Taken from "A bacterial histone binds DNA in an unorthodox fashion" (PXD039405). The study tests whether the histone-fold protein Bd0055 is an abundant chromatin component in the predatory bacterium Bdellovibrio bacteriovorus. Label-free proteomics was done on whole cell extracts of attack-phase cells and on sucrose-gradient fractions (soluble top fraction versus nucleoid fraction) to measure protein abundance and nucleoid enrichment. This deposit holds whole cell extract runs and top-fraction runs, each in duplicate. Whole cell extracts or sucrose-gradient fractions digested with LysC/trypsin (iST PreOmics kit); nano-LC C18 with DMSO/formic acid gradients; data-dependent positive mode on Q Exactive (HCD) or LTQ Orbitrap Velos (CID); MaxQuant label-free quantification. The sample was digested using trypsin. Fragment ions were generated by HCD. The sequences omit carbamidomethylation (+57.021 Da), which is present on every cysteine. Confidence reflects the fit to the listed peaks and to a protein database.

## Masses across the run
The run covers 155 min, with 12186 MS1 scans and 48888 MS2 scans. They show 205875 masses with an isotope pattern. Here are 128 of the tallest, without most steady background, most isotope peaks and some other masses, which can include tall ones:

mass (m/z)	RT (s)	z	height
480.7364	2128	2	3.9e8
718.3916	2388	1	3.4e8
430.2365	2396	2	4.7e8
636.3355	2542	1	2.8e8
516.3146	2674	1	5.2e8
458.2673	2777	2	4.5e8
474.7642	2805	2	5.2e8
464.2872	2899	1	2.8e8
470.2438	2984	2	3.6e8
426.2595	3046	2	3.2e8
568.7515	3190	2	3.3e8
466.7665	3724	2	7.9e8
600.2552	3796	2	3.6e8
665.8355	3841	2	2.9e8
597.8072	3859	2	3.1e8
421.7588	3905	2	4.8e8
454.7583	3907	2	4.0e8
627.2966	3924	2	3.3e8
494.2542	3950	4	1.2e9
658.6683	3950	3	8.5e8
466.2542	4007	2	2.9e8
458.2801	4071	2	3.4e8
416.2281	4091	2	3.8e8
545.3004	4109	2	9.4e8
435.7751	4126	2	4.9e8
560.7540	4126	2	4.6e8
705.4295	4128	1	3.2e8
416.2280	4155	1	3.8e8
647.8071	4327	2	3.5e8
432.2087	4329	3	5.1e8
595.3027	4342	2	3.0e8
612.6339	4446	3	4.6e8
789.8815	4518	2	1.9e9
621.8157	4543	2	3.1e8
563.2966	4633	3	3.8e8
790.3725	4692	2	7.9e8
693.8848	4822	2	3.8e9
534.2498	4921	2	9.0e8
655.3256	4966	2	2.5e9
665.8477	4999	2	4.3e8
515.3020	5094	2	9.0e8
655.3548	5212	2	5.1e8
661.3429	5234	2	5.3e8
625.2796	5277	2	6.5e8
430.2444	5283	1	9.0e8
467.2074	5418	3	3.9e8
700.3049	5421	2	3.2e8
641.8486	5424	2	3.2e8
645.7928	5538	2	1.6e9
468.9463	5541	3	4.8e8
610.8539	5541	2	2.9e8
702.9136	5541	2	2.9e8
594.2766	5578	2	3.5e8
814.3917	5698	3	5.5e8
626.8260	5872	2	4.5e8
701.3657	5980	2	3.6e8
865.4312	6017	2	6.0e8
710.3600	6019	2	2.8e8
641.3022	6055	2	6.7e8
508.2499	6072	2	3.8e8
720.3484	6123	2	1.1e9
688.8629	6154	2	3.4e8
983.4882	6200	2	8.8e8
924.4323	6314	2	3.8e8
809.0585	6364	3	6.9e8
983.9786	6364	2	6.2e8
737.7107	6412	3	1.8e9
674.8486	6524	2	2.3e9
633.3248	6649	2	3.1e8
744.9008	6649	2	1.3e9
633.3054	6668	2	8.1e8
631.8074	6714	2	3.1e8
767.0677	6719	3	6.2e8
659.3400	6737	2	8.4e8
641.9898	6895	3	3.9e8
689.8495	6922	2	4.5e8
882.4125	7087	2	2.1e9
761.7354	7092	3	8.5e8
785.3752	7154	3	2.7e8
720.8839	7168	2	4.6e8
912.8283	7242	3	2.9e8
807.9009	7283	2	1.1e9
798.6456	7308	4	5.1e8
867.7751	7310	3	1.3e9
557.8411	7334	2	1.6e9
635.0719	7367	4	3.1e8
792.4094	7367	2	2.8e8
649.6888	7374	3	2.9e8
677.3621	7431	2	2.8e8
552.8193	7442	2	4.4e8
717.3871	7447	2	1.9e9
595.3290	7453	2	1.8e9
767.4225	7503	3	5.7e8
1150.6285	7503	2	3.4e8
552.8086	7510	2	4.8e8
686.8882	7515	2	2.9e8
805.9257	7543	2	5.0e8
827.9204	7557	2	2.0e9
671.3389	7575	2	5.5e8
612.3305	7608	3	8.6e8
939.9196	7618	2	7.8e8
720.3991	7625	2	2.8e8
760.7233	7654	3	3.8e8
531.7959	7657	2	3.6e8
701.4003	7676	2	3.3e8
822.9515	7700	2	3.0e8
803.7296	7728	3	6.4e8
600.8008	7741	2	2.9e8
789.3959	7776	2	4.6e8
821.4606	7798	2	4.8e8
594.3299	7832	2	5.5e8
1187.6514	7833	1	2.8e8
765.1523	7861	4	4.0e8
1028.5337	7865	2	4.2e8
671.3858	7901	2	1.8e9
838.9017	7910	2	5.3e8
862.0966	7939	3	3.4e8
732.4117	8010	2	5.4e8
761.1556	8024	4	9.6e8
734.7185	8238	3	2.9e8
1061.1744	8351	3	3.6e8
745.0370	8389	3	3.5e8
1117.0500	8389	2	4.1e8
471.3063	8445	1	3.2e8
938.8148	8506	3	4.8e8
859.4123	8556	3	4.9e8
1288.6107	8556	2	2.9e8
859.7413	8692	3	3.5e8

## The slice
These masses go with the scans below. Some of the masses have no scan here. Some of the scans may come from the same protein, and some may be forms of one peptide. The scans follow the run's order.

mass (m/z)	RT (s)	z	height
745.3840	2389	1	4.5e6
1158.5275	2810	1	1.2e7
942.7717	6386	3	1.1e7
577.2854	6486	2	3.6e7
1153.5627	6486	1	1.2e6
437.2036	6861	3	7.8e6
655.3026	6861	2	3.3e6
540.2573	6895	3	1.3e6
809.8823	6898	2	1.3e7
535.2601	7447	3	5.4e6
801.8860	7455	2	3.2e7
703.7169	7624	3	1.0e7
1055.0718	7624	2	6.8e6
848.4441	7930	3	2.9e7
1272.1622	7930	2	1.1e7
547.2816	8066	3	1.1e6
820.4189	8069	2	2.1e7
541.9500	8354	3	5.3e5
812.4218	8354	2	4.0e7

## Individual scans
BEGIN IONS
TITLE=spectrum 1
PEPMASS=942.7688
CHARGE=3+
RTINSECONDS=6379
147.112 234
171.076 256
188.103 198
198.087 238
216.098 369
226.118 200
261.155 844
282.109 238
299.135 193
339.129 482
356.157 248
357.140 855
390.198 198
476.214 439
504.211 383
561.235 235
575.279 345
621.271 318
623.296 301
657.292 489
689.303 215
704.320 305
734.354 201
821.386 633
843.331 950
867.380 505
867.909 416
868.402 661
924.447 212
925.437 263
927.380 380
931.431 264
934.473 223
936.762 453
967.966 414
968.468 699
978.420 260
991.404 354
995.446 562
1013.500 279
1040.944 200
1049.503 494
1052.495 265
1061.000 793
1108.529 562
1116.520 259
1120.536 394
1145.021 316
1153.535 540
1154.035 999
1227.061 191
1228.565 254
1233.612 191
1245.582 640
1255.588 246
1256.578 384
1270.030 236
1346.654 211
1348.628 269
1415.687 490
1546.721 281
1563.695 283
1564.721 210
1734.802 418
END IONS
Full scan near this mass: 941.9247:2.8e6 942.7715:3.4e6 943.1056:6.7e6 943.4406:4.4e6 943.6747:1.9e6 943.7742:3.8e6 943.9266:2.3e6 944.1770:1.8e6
Candidate peptides:
#1 QSTGFGQGESISTMGLHLQYENAENK (0.99)
Peak identities: 147.112 -> y1; 261.155 -> y2; 390.198 -> y3; 575.279 -> y5; 704.320 -> y6; 867.380 -> y7; 995.446 -> y8; 1108.529 -> y9; 1245.582 -> y10; 623.296 -> y10++; 1415.687 -> y12; 1546.721 -> y13; 1734.802 -> y15; 867.909 -> y15++; 924.447 -> y16++; 967.966 -> y17++; 1061.000 -> y19++; 1153.535 -> y21++; 1227.061 -> y22++; 1255.588 -> y23++; 216.098 -> b2; 978.420 -> y8-NH3; 1228.565 -> y10-NH3; 1052.495 -> y19-NH3++; 1116.520 -> y20-NH3++; 1145.021 -> y21-NH3++; 198.087 -> b2-H2O; 299.135 -> b3-H2O; 356.157 -> b4-H2O; 357.140 -> b4-NH3; 504.211 -> b5-NH3; 561.235 -> b6-NH3; 1563.695 -> b16-H2O; 188.103 -> a2; 936.762 -> precursor-H2O+++; 968.468 -> y17++ 13C; 1154.035 -> y21++ 13C

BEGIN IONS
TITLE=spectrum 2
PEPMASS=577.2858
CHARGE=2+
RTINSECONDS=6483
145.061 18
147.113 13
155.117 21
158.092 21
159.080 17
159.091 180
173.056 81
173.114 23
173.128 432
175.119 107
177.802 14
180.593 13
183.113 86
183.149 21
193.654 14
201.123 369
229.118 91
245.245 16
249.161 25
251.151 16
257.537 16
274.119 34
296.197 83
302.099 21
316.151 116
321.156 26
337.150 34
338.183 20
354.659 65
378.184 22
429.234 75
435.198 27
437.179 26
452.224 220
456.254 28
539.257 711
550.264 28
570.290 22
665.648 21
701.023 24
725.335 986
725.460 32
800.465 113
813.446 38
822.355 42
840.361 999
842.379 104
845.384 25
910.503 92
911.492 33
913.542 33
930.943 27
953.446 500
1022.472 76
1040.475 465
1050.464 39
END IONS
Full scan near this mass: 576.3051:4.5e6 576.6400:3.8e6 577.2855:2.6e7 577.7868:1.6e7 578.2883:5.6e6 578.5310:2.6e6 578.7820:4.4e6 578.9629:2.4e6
Candidate peptides:
#1 LSLDWSGGYR (0.99)
Peak identities: 175.119 -> y1; 338.183 -> y2; 452.224 -> y4; 539.257 -> y5; 725.335 -> y6; 840.361 -> y7; 953.446 -> y8; 1040.475 -> y9; 201.123 -> b2; 429.234 -> b4; 158.092 -> y1-NH3; 321.156 -> y2-NH3; 435.198 -> y4-NH3; 354.659 -> y6-NH3++; 822.355 -> y7-H2O; 1022.472 -> y9-H2O; 183.113 -> b2-H2O; 296.197 -> b3-H2O; 173.128 -> a2; 145.061 -> int SG; 229.118 -> int LD; 274.119 -> int WS; 316.151 -> int SLD; 159.091 -> imm(W)

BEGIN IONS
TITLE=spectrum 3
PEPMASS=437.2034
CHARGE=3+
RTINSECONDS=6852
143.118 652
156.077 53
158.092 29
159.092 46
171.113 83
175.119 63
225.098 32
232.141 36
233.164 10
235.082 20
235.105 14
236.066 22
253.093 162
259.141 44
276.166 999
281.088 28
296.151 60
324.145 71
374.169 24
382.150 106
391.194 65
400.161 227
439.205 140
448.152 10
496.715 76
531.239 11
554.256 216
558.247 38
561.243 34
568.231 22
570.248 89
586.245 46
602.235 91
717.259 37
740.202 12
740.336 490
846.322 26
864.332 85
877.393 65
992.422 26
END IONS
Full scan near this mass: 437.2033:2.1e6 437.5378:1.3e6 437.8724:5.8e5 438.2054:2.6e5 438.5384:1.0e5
Candidate peptides:
#1 GLFDHWYDTR (0.99)
Peak identities: 175.119 -> y1; 276.166 -> y2; 391.194 -> y3; 554.256 -> y4; 740.336 -> y5; 877.393 -> y6; 439.205 -> y6++; 992.422 -> y7; 496.715 -> y7++; 570.248 -> y8++; 171.113 -> b2; 158.092 -> y1-NH3; 259.141 -> y2-NH3; 374.169 -> y3-NH3; 561.243 -> y8-H2O++; 143.118 -> a2; 225.098 -> int DH-CO; 253.093 -> int DH; 296.151 -> int HW-CO; 324.145 -> int HW; 400.161 -> int FDH; 602.235 -> int DHWY; 159.092 -> imm(W)

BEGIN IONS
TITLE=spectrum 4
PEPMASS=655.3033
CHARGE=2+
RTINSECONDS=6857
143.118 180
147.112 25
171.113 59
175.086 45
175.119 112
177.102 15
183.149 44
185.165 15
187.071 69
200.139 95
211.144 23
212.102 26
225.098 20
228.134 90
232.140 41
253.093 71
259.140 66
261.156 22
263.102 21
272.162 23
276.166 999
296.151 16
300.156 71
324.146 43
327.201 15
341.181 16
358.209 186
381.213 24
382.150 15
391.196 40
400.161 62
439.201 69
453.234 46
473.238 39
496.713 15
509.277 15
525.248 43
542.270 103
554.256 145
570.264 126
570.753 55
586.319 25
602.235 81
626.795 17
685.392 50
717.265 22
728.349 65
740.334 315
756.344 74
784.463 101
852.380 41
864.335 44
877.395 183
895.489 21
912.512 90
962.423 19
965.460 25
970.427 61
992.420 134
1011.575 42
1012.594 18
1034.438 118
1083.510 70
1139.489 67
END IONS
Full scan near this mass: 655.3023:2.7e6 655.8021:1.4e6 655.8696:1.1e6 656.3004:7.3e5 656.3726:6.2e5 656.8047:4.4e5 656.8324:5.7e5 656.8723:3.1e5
Same neutral mass as scan 3, at another charge and at about the same time. Shared peaks include that scan's y2, y3, y4, y5, y6, y6++, y7 and y7++.
Candidate peptides:
#1 GLFDHWYDTR (0.99)
Peak identities: 175.119 -> y1; 276.166 -> y2; 391.196 -> y3; 554.256 -> y4; 740.334 -> y5; 877.395 -> y6; 439.201 -> y6++; 992.420 -> y7; 496.713 -> y7++; 1139.489 -> y8; 626.795 -> y9++; 171.113 -> b2; 570.264 -> b5; 756.344 -> b6; 1034.438 -> b8; 259.140 -> y2-NH3; 143.118 -> a2; 542.270 -> a5; 728.349 -> a6; 225.098 -> int DH-CO; 253.093 -> int DH; 263.102 -> int FD; 296.151 -> int HW-CO; 324.146 -> int HW; 400.161 -> int FDH; 602.235 -> int DHWY

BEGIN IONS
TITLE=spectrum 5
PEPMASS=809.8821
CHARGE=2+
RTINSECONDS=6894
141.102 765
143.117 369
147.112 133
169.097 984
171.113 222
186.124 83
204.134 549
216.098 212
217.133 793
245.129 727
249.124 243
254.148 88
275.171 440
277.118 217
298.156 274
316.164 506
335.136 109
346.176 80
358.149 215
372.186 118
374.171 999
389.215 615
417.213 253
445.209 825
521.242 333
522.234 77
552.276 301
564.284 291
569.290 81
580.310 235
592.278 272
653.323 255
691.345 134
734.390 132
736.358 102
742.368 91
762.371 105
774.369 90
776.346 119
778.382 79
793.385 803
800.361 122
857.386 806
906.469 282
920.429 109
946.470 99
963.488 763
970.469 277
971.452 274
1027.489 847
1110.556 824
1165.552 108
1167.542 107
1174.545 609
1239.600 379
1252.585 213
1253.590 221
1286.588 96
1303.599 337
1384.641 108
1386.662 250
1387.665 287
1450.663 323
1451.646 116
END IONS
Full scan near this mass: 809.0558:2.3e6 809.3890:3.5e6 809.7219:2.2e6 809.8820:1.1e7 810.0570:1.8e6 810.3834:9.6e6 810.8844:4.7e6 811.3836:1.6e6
Candidate peptides:
#1 APFEFGLGM[Oxidation]TYNAGK (0.99)
Peak identities: 147.112 -> y1; 204.134 -> y2; 275.171 -> y3; 389.215 -> y4; 552.276 -> y5; 653.323 -> y6; 800.361 -> y7; 857.386 -> y8; 970.469 -> y9; 1027.489 -> y10; 1174.545 -> y11; 1303.599 -> y12; 1450.663 -> y13; 774.369 -> y14++; 169.097 -> b2; 316.164 -> b3; 445.209 -> b4; 592.278 -> b5; 762.371 -> b7; 186.124 -> y2-H2O; 372.186 -> y4-NH3; 736.358 -> y7-CH4SO; 793.385 -> y8-CH4SO; 906.469 -> y9-CH4SO; 963.488 -> y10-CH4SO; 1110.556 -> y11-CH4SO; 1239.600 -> y12-CH4SO; 1286.588 -> y12-NH3; 1386.662 -> y13-CH4SO; 742.368 -> y14-CH4SO++; 298.156 -> b3-H2O; 141.102 -> a2; 417.213 -> a4; 564.284 -> a5; 734.390 -> a7; 143.117 -> int GL-CO; 171.113 -> int GL; 217.133 -> int PF-CO; 245.129 -> int PF; 249.124 -> int FE-CO; 277.118 -> int FE; 374.171 -> int PFE; 521.242 -> int PFEF; 691.345 -> int PFEFGL; 1387.665 -> y13-CH4SO 13C

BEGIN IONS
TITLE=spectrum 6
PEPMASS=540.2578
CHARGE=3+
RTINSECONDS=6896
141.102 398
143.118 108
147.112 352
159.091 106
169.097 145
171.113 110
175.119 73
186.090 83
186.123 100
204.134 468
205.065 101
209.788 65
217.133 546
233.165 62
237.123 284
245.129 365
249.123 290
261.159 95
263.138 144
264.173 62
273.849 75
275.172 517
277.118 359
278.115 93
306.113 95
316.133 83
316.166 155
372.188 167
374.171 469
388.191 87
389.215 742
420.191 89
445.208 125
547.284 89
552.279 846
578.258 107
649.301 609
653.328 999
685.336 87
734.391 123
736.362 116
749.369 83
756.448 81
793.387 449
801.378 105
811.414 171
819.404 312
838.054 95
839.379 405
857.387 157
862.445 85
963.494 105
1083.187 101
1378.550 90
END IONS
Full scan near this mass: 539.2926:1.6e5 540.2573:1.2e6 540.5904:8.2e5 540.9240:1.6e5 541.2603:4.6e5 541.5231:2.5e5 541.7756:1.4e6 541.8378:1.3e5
Same neutral mass as scan 5, at another charge and at about the same time. Recurring here: that scan's b4, y1, y2, y3, y4, y5, y6 and y8.
Candidate peptides:
#1 APFEFGLGM[Oxidation]TYNAGK (0.99)
Peak identities: 147.112 -> y1; 204.134 -> y2; 275.172 -> y3; 389.215 -> y4; 552.279 -> y5; 653.328 -> y6; 857.387 -> y8; 169.097 -> b2; 316.166 -> b3; 445.208 -> b4; 649.301 -> b6; 819.404 -> b8; 186.123 -> y2-H2O; 372.188 -> y4-NH3; 736.362 -> y7-CH4SO; 793.387 -> y8-CH4SO; 839.379 -> y8-H2O; 420.191 -> y8-H2O++; 963.494 -> y10-CH4SO; 141.102 -> a2; 143.118 -> int GL-CO; 171.113 -> int GL; 205.065 -> int GM[Oxidation]; 217.133 -> int PF-CO; 245.129 -> int PF; 249.123 -> int FE-CO; 277.118 -> int FE; 278.115 -> int YN; 306.113 -> int GM[Oxidation]T; 374.171 -> int PFE; 578.258 -> int PFEFG

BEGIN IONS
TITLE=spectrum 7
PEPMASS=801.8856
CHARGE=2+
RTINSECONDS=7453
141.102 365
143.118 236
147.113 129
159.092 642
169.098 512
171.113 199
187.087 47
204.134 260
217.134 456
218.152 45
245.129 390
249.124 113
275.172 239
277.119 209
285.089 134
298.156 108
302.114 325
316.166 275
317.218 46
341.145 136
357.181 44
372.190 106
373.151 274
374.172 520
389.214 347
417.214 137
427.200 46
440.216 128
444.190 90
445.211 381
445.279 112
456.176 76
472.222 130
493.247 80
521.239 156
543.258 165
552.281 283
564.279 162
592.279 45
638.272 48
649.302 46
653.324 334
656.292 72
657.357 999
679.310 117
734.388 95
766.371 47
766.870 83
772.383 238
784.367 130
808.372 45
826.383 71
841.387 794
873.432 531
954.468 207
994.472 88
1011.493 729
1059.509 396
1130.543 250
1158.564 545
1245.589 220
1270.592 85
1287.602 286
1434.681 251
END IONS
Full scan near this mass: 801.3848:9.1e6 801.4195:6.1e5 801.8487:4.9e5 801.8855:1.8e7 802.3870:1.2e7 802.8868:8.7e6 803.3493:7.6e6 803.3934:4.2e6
Against scan 5, the neutral mass is about 15.99 Da lighter. Shared peaks include that scan's b4, b5, y1, y2, y3, y4, y5 and y6. Shifted by that mass: scan 5's y7 to 784.367, y8 to 841.387, y9 to 954.468, y10 to 1011.493, y11 to 1158.564.
Candidate peptides:
#1 APFEFGLGMTYNAGK (0.99)
Peak identities: 147.113 -> y1; 204.134 -> y2; 275.172 -> y3; 389.214 -> y4; 552.281 -> y5; 653.324 -> y6; 784.367 -> y7; 841.387 -> y8; 954.468 -> y9; 1011.493 -> y10; 1158.564 -> y11; 1287.602 -> y12; 1434.681 -> y13; 766.371 -> y14++; 169.098 -> b2; 316.166 -> b3; 445.211 -> b4; 592.279 -> b5; 649.302 -> b6; 372.190 -> y4-NH3; 994.472 -> y10-NH3; 1270.592 -> y12-NH3; 298.156 -> b3-H2O; 427.200 -> b4-H2O; 141.102 -> a2; 417.214 -> a4; 564.279 -> a5; 143.118 -> int GL-CO; 171.113 -> int GL; 217.134 -> int PF-CO; 245.129 -> int PF; 249.124 -> int FE-CO; 277.119 -> int FE; 374.172 -> int PFE; 521.239 -> int PFEF; 766.870 -> y14++ 13C

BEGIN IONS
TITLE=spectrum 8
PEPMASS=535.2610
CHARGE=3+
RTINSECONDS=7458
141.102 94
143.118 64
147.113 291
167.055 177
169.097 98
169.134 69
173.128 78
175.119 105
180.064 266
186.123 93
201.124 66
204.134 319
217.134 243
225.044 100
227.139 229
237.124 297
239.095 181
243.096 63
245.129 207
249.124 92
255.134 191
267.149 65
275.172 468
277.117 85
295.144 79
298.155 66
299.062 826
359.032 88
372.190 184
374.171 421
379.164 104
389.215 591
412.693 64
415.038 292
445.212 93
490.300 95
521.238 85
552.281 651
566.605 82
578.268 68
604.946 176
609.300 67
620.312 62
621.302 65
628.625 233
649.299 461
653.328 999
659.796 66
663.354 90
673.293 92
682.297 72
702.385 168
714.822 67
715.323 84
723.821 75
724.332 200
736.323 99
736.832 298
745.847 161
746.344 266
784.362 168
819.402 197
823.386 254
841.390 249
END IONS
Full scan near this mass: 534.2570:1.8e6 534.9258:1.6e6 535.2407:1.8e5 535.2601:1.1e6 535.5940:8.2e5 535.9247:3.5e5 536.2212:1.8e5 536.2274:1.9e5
Candidate peptides:
#1 APFEFGLGMTYNAGK as its M+1 isotope (0.99)
Peak identities: 147.113 -> y1; 204.134 -> y2; 275.172 -> y3; 389.215 -> y4; 552.281 -> y5; 653.328 -> y6; 784.362 -> y7; 841.390 -> y8; 169.097 -> b2; 445.212 -> b4; 649.299 -> b6; 819.402 -> b8; 186.123 -> y2-H2O; 372.190 -> y4-NH3; 823.386 -> y8-H2O; 298.155 -> b3-H2O; 141.102 -> a2; 621.302 -> a6; 217.134 -> int PF-CO; 245.129 -> int PF; 249.124 -> int FE-CO; 277.117 -> int FE; 374.171 -> int PFE; 379.164 -> int TYN; 521.238 -> int PFEF

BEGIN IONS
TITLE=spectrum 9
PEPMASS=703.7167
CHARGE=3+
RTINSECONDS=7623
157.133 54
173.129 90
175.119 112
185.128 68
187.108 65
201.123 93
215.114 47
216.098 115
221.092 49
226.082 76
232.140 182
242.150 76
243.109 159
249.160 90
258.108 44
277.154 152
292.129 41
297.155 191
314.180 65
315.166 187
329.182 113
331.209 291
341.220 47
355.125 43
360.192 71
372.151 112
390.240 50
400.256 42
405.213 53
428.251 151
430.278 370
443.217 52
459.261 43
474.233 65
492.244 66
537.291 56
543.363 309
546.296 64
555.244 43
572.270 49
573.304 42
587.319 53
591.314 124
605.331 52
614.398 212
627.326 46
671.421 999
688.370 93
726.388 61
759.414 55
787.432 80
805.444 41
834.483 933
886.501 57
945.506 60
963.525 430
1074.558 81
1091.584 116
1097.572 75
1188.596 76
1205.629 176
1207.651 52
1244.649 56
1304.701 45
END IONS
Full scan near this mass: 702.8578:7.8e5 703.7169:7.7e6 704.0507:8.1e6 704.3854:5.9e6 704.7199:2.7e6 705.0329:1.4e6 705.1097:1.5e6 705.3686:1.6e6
Candidate peptides:
#1 VSQLYLTVNQEYGALVVGR (0.99)
Peak identities: 175.119 -> y1; 232.140 -> y2; 331.209 -> y3; 430.278 -> y4; 543.363 -> y5; 614.398 -> y6; 671.421 -> y7; 834.483 -> y8; 963.525 -> y9; 1091.584 -> y10; 546.296 -> y10++; 1205.629 -> y11; 1304.701 -> y12; 187.108 -> b2; 315.166 -> b3; 428.251 -> b4; 591.314 -> b5; 805.444 -> b7; 215.114 -> y2-NH3; 314.180 -> y3-NH3; 1074.558 -> y10-NH3; 537.291 -> y10-H2O++; 1188.596 -> y11-NH3; 297.155 -> b3-H2O; 573.304 -> b5-H2O; 787.432 -> b7-H2O; 886.501 -> b8-H2O; 400.256 -> a4; 157.133 -> int AL-CO; 173.129 -> int TV-CO; 185.128 -> int AL; 201.123 -> int TV; 216.098 -> int SQ; 221.092 -> int YG; 242.150 -> int QL; 243.109 -> int NQ; 249.160 -> int LY-CO; 258.108 -> int QE; 277.154 -> int LY; 292.129 -> int YGA; 329.182 -> int SQL; 341.220 -> int GALV; 372.151 -> int NQE; 390.240 -> int LYL; 405.213 -> int QLY; 492.244 -> int SQLY

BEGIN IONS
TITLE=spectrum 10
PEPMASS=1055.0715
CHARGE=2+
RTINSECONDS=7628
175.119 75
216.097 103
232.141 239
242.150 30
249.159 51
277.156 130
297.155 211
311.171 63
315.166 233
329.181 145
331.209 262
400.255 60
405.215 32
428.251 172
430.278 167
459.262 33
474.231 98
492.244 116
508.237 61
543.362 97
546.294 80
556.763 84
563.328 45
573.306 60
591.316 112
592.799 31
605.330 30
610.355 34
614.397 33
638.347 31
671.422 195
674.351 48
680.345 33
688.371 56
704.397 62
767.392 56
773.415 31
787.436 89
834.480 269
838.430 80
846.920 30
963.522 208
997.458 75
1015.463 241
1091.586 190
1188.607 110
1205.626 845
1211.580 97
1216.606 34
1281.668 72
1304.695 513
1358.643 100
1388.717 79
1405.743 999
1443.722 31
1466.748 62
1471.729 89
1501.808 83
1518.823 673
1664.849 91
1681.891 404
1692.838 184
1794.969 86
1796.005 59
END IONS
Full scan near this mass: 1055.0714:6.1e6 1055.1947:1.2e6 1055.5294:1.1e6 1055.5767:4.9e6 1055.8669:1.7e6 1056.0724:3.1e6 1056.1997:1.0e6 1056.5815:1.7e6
Same neutral mass as scan 9, at another charge and at about the same time. The peaks in common include scan 9's y6, y7, y8, y9, y10, y10++, y11 and y12.
Candidate peptides:
#1 VSQLYLTVNQEYGALVVGR (0.99)
Peak identities: 175.119 -> y1; 232.141 -> y2; 331.209 -> y3; 430.278 -> y4; 543.362 -> y5; 614.397 -> y6; 671.422 -> y7; 834.480 -> y8; 963.522 -> y9; 1091.586 -> y10; 546.294 -> y10++; 1205.626 -> y11; 1304.695 -> y12; 1405.743 -> y13; 1518.823 -> y14; 1681.891 -> y15; 1794.969 -> y16; 315.166 -> b3; 428.251 -> b4; 591.316 -> b5; 704.397 -> b6; 1188.607 -> y11-NH3; 1388.717 -> y13-NH3; 1501.808 -> y14-NH3; 1664.849 -> y15-NH3; 297.155 -> b3-H2O; 573.306 -> b5-H2O; 787.436 -> b7-H2O; 400.255 -> a4; 216.097 -> int SQ; 242.150 -> int QL; 249.159 -> int LY-CO; 277.156 -> int LY; 311.171 -> int SQL-H2O; 329.181 -> int SQL; 405.215 -> int QLY; 492.244 -> int SQLY

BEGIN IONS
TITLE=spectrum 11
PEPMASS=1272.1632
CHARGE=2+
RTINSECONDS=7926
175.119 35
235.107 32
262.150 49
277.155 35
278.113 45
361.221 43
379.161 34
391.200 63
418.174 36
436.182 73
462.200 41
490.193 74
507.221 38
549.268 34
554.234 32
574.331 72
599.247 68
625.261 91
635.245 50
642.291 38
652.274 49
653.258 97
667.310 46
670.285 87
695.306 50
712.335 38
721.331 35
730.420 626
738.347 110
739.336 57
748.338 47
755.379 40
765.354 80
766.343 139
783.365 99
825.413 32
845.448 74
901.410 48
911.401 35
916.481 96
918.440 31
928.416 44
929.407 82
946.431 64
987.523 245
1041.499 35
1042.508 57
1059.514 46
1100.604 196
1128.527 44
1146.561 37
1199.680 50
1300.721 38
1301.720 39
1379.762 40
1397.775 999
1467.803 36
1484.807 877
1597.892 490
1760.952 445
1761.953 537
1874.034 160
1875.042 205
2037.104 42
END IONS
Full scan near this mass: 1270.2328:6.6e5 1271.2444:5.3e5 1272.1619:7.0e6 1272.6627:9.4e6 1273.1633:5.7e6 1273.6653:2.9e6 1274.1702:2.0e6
Candidate peptides:
#1 AYGTNYLYLSPTVIAADGVNVVSR (0.99)
Peak identities: 175.119 -> y1; 262.150 -> y2; 361.221 -> y3; 574.331 -> y5; 730.420 -> y7; 845.448 -> y8; 916.481 -> y9; 987.523 -> y10; 1100.604 -> y11; 1199.680 -> y12; 1300.721 -> y13; 1397.775 -> y14; 1484.807 -> y15; 1597.892 -> y16; 1760.952 -> y17; 1874.034 -> y18; 2037.104 -> y19; 235.107 -> b2; 507.221 -> b5; 670.285 -> b6; 783.365 -> b7; 946.431 -> b8; 1059.514 -> b9; 1379.762 -> y14-H2O; 490.193 -> b5-NH3; 652.274 -> b6-H2O; 653.258 -> b6-NH3; 765.354 -> b7-H2O; 766.343 -> b7-NH3; 928.416 -> b8-H2O; 929.407 -> b8-NH3; 1041.499 -> b9-H2O; 1128.527 -> b10-H2O; 642.291 -> a6; 918.440 -> a8; 277.155 -> int YL; 278.113 -> int NY; 379.161 -> int TNY; 391.200 -> int NYL; 436.182 -> int YGTN; 1301.720 -> y13 13C; 1761.953 -> y17 13C; 1875.042 -> y18 13C

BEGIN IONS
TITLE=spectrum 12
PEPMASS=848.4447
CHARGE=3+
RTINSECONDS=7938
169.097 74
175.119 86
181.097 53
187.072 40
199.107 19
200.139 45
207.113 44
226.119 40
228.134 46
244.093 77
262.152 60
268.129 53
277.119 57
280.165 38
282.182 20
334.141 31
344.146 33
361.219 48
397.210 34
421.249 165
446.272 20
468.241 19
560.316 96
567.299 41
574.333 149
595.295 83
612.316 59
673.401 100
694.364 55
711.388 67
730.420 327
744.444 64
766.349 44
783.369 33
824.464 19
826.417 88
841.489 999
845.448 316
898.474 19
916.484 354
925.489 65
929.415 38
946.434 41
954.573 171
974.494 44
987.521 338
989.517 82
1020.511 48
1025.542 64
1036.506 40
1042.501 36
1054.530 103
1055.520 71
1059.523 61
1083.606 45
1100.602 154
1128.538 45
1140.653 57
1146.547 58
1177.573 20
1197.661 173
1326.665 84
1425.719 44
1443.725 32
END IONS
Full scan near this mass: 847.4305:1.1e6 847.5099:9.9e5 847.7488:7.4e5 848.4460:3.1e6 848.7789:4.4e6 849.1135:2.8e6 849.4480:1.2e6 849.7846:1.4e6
Same neutral mass as scan 11, in a different charge state and at about the same time. The peaks in common include scan 11's y2, y3, y5, y7, y8, y9, y10 and y11.
Candidate peptides:
#1 AYGTNYLYLSPTVIAADGVNVVSR (0.99)
Peak identities: 175.119 -> y1; 262.152 -> y2; 361.219 -> y3; 574.333 -> y5; 673.401 -> y6; 730.420 -> y7; 845.448 -> y8; 916.484 -> y9; 987.521 -> y10; 1100.602 -> y11; 783.369 -> b7; 946.434 -> b8; 1059.523 -> b9; 1146.547 -> b10; 1443.725 -> b13; 898.474 -> y9-H2O; 766.349 -> b7-NH3; 929.415 -> b8-NH3; 1042.501 -> b9-NH3; 1128.538 -> b10-H2O; 1425.719 -> b13-H2O; 207.113 -> a2; 181.097 -> int PT-H2O; 187.072 -> int AD; 199.107 -> int PT; 244.093 -> int ADG

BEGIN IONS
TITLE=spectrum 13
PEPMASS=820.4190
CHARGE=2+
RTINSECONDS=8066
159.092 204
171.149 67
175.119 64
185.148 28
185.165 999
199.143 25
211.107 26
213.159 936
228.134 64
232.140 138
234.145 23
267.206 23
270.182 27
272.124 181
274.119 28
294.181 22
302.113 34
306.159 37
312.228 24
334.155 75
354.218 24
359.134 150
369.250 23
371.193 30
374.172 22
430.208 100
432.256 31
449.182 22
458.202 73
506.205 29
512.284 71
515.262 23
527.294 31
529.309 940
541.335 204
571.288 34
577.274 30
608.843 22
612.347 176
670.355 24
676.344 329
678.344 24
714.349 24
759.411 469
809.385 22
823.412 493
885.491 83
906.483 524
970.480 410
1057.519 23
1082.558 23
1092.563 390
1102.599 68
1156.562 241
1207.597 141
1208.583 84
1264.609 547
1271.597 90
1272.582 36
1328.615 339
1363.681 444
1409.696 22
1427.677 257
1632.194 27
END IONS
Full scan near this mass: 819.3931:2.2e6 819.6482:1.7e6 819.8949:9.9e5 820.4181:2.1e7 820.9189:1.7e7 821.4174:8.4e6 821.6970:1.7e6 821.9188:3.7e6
Candidate peptides:
#1 IVVGDWFFM[Oxidation]PSLGR (0.99)
Peak identities: 175.119 -> y1; 232.140 -> y2; 432.256 -> y4; 529.309 -> y5; 676.344 -> y6; 823.412 -> y7; 970.480 -> y8; 1156.562 -> y9; 1271.597 -> y10; 1328.615 -> y11; 1427.677 -> y12; 213.159 -> b2; 312.228 -> b3; 369.250 -> b4; 670.355 -> b6; 1208.583 -> b10; 512.284 -> y5-NH3; 612.347 -> y6-CH4SO; 759.411 -> y7-CH4SO; 906.483 -> y8-CH4SO; 1092.563 -> y9-CH4SO; 1264.609 -> y11-CH4SO; 1363.681 -> y12-CH4SO; 185.165 -> a2; 171.149 -> int VV-CO; 199.143 -> int VV; 272.124 -> int VGD; 274.119 -> int DW-CO; 302.113 -> int DW; 306.159 -> int WF-CO; 334.155 -> int WF; 359.134 -> int GDW; 371.193 -> int VVGD; 449.182 -> int DWF; 458.202 -> int VGDW; 506.205 -> int GDWF; 159.092 -> imm(W)

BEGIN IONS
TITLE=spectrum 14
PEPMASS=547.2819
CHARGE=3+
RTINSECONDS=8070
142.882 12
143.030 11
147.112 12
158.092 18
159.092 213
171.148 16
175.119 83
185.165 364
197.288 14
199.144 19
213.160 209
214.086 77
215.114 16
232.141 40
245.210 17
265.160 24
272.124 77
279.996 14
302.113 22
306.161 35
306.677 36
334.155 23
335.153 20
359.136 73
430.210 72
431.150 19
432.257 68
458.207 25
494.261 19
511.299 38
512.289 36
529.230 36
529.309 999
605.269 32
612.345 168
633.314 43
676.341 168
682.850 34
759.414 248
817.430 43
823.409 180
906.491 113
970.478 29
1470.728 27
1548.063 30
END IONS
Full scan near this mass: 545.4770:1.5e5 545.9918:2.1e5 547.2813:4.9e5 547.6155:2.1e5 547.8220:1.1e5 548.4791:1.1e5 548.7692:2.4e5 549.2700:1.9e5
Same neutral mass as scan 13, in a different charge state and at about the same time. Recurring here: scan 13's b2, y1, y2, y4, y5, y6, y7 and y8.
Candidate peptides:
#1 IVVGDWFFM[Oxidation]PSLGR (0.99)
Peak identities: 175.119 -> y1; 232.141 -> y2; 432.257 -> y4; 529.309 -> y5; 265.160 -> y5++; 676.341 -> y6; 823.409 -> y7; 970.478 -> y8; 213.160 -> b2; 817.430 -> b7; 158.092 -> y1-NH3; 215.114 -> y2-NH3; 511.299 -> y5-H2O; 512.289 -> y5-NH3; 612.345 -> y6-CH4SO; 759.414 -> y7-CH4SO; 185.165 -> a2; 171.148 -> int VV-CO; 199.144 -> int VV; 272.124 -> int VGD; 302.113 -> int DW; 306.161 -> int WF-CO; 334.155 -> int WF; 359.136 -> int GDW; 458.207 -> int VGDW; 159.092 -> imm(W)

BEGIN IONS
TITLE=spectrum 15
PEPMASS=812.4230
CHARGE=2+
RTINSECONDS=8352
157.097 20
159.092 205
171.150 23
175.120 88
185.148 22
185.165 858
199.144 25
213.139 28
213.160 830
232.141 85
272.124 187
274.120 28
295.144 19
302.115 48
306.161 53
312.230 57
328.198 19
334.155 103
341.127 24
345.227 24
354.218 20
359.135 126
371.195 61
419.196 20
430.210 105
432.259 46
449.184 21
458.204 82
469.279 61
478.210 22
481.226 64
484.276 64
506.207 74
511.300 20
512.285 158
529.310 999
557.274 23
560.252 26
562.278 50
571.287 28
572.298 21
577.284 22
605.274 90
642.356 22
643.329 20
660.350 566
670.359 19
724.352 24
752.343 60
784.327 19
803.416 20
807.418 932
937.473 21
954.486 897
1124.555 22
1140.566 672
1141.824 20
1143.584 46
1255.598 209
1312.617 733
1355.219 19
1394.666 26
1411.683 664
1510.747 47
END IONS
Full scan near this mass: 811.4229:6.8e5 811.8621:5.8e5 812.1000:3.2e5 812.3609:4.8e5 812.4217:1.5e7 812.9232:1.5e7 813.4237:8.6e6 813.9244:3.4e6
Compared with scan 13, this peptide measures about 15.99 Da lighter. Shared peaks include scan 13's b2, b3, b6, y1, y2, y4 and y5. Shifted by that mass: that scan's y6 to 660.350, y7 to 807.418, y8 to 954.486, y9 to 1140.566, y10 to 1255.598.
Candidate peptides:
#1 IVVGDWFFMPSLGR (0.99)
Peak identities: 175.120 -> y1; 232.141 -> y2; 345.227 -> y3; 432.259 -> y4; 529.310 -> y5; 660.350 -> y6; 807.418 -> y7; 954.486 -> y8; 1140.566 -> y9; 1255.598 -> y10; 1312.617 -> y11; 1411.683 -> y12; 1510.747 -> y13; 213.160 -> b2; 312.230 -> b3; 484.276 -> b5; 670.359 -> b6; 328.198 -> y3-NH3; 511.300 -> y5-H2O; 512.285 -> y5-NH3; 643.329 -> y6-NH3; 937.473 -> y8-NH3; 562.278 -> y9-NH3++; 1394.666 -> y12-NH3; 185.165 -> a2; 803.416 -> precursor-H2O++; 157.097 -> int VG; 171.150 -> int VV-CO; 199.144 -> int VV; 272.124 -> int VGD; 274.120 -> int DW-CO; 295.144 -> int FF; 302.115 -> int DW; 306.161 -> int WF-CO; 334.155 -> int WF; 359.135 -> int GDW; 371.195 -> int VVGD; 449.184 -> int DWF; 458.204 -> int VGDW; 481.226 -> int WFF; 506.207 -> int GDWF; 159.092 -> imm(W)

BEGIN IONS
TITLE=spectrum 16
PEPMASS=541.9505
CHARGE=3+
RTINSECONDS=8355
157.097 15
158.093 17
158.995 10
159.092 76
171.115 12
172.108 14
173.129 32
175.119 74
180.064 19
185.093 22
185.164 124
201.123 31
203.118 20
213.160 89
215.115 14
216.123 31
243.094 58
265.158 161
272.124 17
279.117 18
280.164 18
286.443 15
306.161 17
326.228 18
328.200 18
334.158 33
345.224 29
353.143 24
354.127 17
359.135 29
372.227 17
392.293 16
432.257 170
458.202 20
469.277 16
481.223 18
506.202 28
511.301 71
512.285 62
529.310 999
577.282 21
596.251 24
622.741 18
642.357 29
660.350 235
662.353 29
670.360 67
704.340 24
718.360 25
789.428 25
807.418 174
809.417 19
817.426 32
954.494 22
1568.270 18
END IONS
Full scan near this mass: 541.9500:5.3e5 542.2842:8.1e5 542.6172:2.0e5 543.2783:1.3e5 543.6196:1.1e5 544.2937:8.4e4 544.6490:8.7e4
Same neutral mass as scan 15, in a different charge state and at about the same time. The peaks in common include that scan's b6, y1, y3, y4, y5, y6, y7 and y8.
Candidate peptides:
#1 IVVGDWFFMPSLGR (0.99)
Peak identities: 175.119 -> y1; 345.224 -> y3; 432.257 -> y4; 529.310 -> y5; 265.158 -> y5++; 660.350 -> y6; 807.418 -> y7; 954.494 -> y8; 213.160 -> b2; 670.360 -> b6; 817.426 -> b7; 158.093 -> y1-NH3; 215.115 -> y2-NH3; 328.200 -> y3-NH3; 511.301 -> y5-H2O; 512.285 -> y5-NH3; 185.164 -> a2; 642.357 -> a6; 789.428 -> a7; 157.097 -> int VG; 171.115 -> int LG; 173.129 -> int SL-CO; 185.093 -> int PS; 201.123 -> int SL; 272.124 -> int VGD; 279.117 -> int FM; 359.135 -> int GDW; 458.202 -> int VGDW; 481.223 -> int WFF; 506.202 -> int GDWF; 596.251 -> int DWFF; 159.092 -> imm(W)

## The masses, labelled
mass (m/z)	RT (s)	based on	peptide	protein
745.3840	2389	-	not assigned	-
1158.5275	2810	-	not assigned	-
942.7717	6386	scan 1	QSTGFGQGESISTMGLHLQYENAENK	Alginate export domain-containing protein (Q6MI29)
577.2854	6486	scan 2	LSLDWSGGYR	Alginate export domain-containing protein (Q6MI29)
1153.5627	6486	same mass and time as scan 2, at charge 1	LSLDWSGGYR	Alginate export domain-containing protein (Q6MI29)
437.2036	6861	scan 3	GLFDHWYDTR	Alginate export domain-containing protein (Q6MI29)
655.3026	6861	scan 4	GLFDHWYDTR	Alginate export domain-containing protein (Q6MI29)
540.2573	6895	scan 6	APFEFGLGM[Oxidation]TYNAGK	Alginate export domain-containing protein (Q6MI29)
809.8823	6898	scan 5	APFEFGLGM[Oxidation]TYNAGK	Alginate export domain-containing protein (Q6MI29)
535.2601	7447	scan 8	APFEFGLGMTYNAGK as its M+1 isotope	Alginate export domain-containing protein (Q6MI29)
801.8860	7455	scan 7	APFEFGLGMTYNAGK	Alginate export domain-containing protein (Q6MI29)
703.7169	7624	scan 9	VSQLYLTVNQEYGALVVGR	Alginate export domain-containing protein (Q6MI29)
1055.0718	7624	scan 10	VSQLYLTVNQEYGALVVGR	Alginate export domain-containing protein (Q6MI29)
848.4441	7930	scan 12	AYGTNYLYLSPTVIAADGVNVVSR	Alginate export domain-containing protein (Q6MI29)
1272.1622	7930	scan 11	AYGTNYLYLSPTVIAADGVNVVSR	Alginate export domain-containing protein (Q6MI29)
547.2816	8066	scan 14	IVVGDWFFM[Oxidation]PSLGR	Alginate export domain-containing protein (Q6MI29)
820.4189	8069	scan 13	IVVGDWFFM[Oxidation]PSLGR	Alginate export domain-containing protein (Q6MI29)
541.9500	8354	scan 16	IVVGDWFFMPSLGR	Alginate export domain-containing protein (Q6MI29)
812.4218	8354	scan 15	IVVGDWFFMPSLGR	Alginate export domain-containing protein (Q6MI29)

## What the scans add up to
- Scans 1, 2, 3, 4, 5, 6, 7, 8, 9, 10, 11, 12, 13, 14, 15 and 16: 7 peptides of Alginate export domain-containing protein (Bd3348, Q6MI29). These scans cover residues 24-33, 52-75, 121-164, 171-184 and 186-211 of its 476 residues.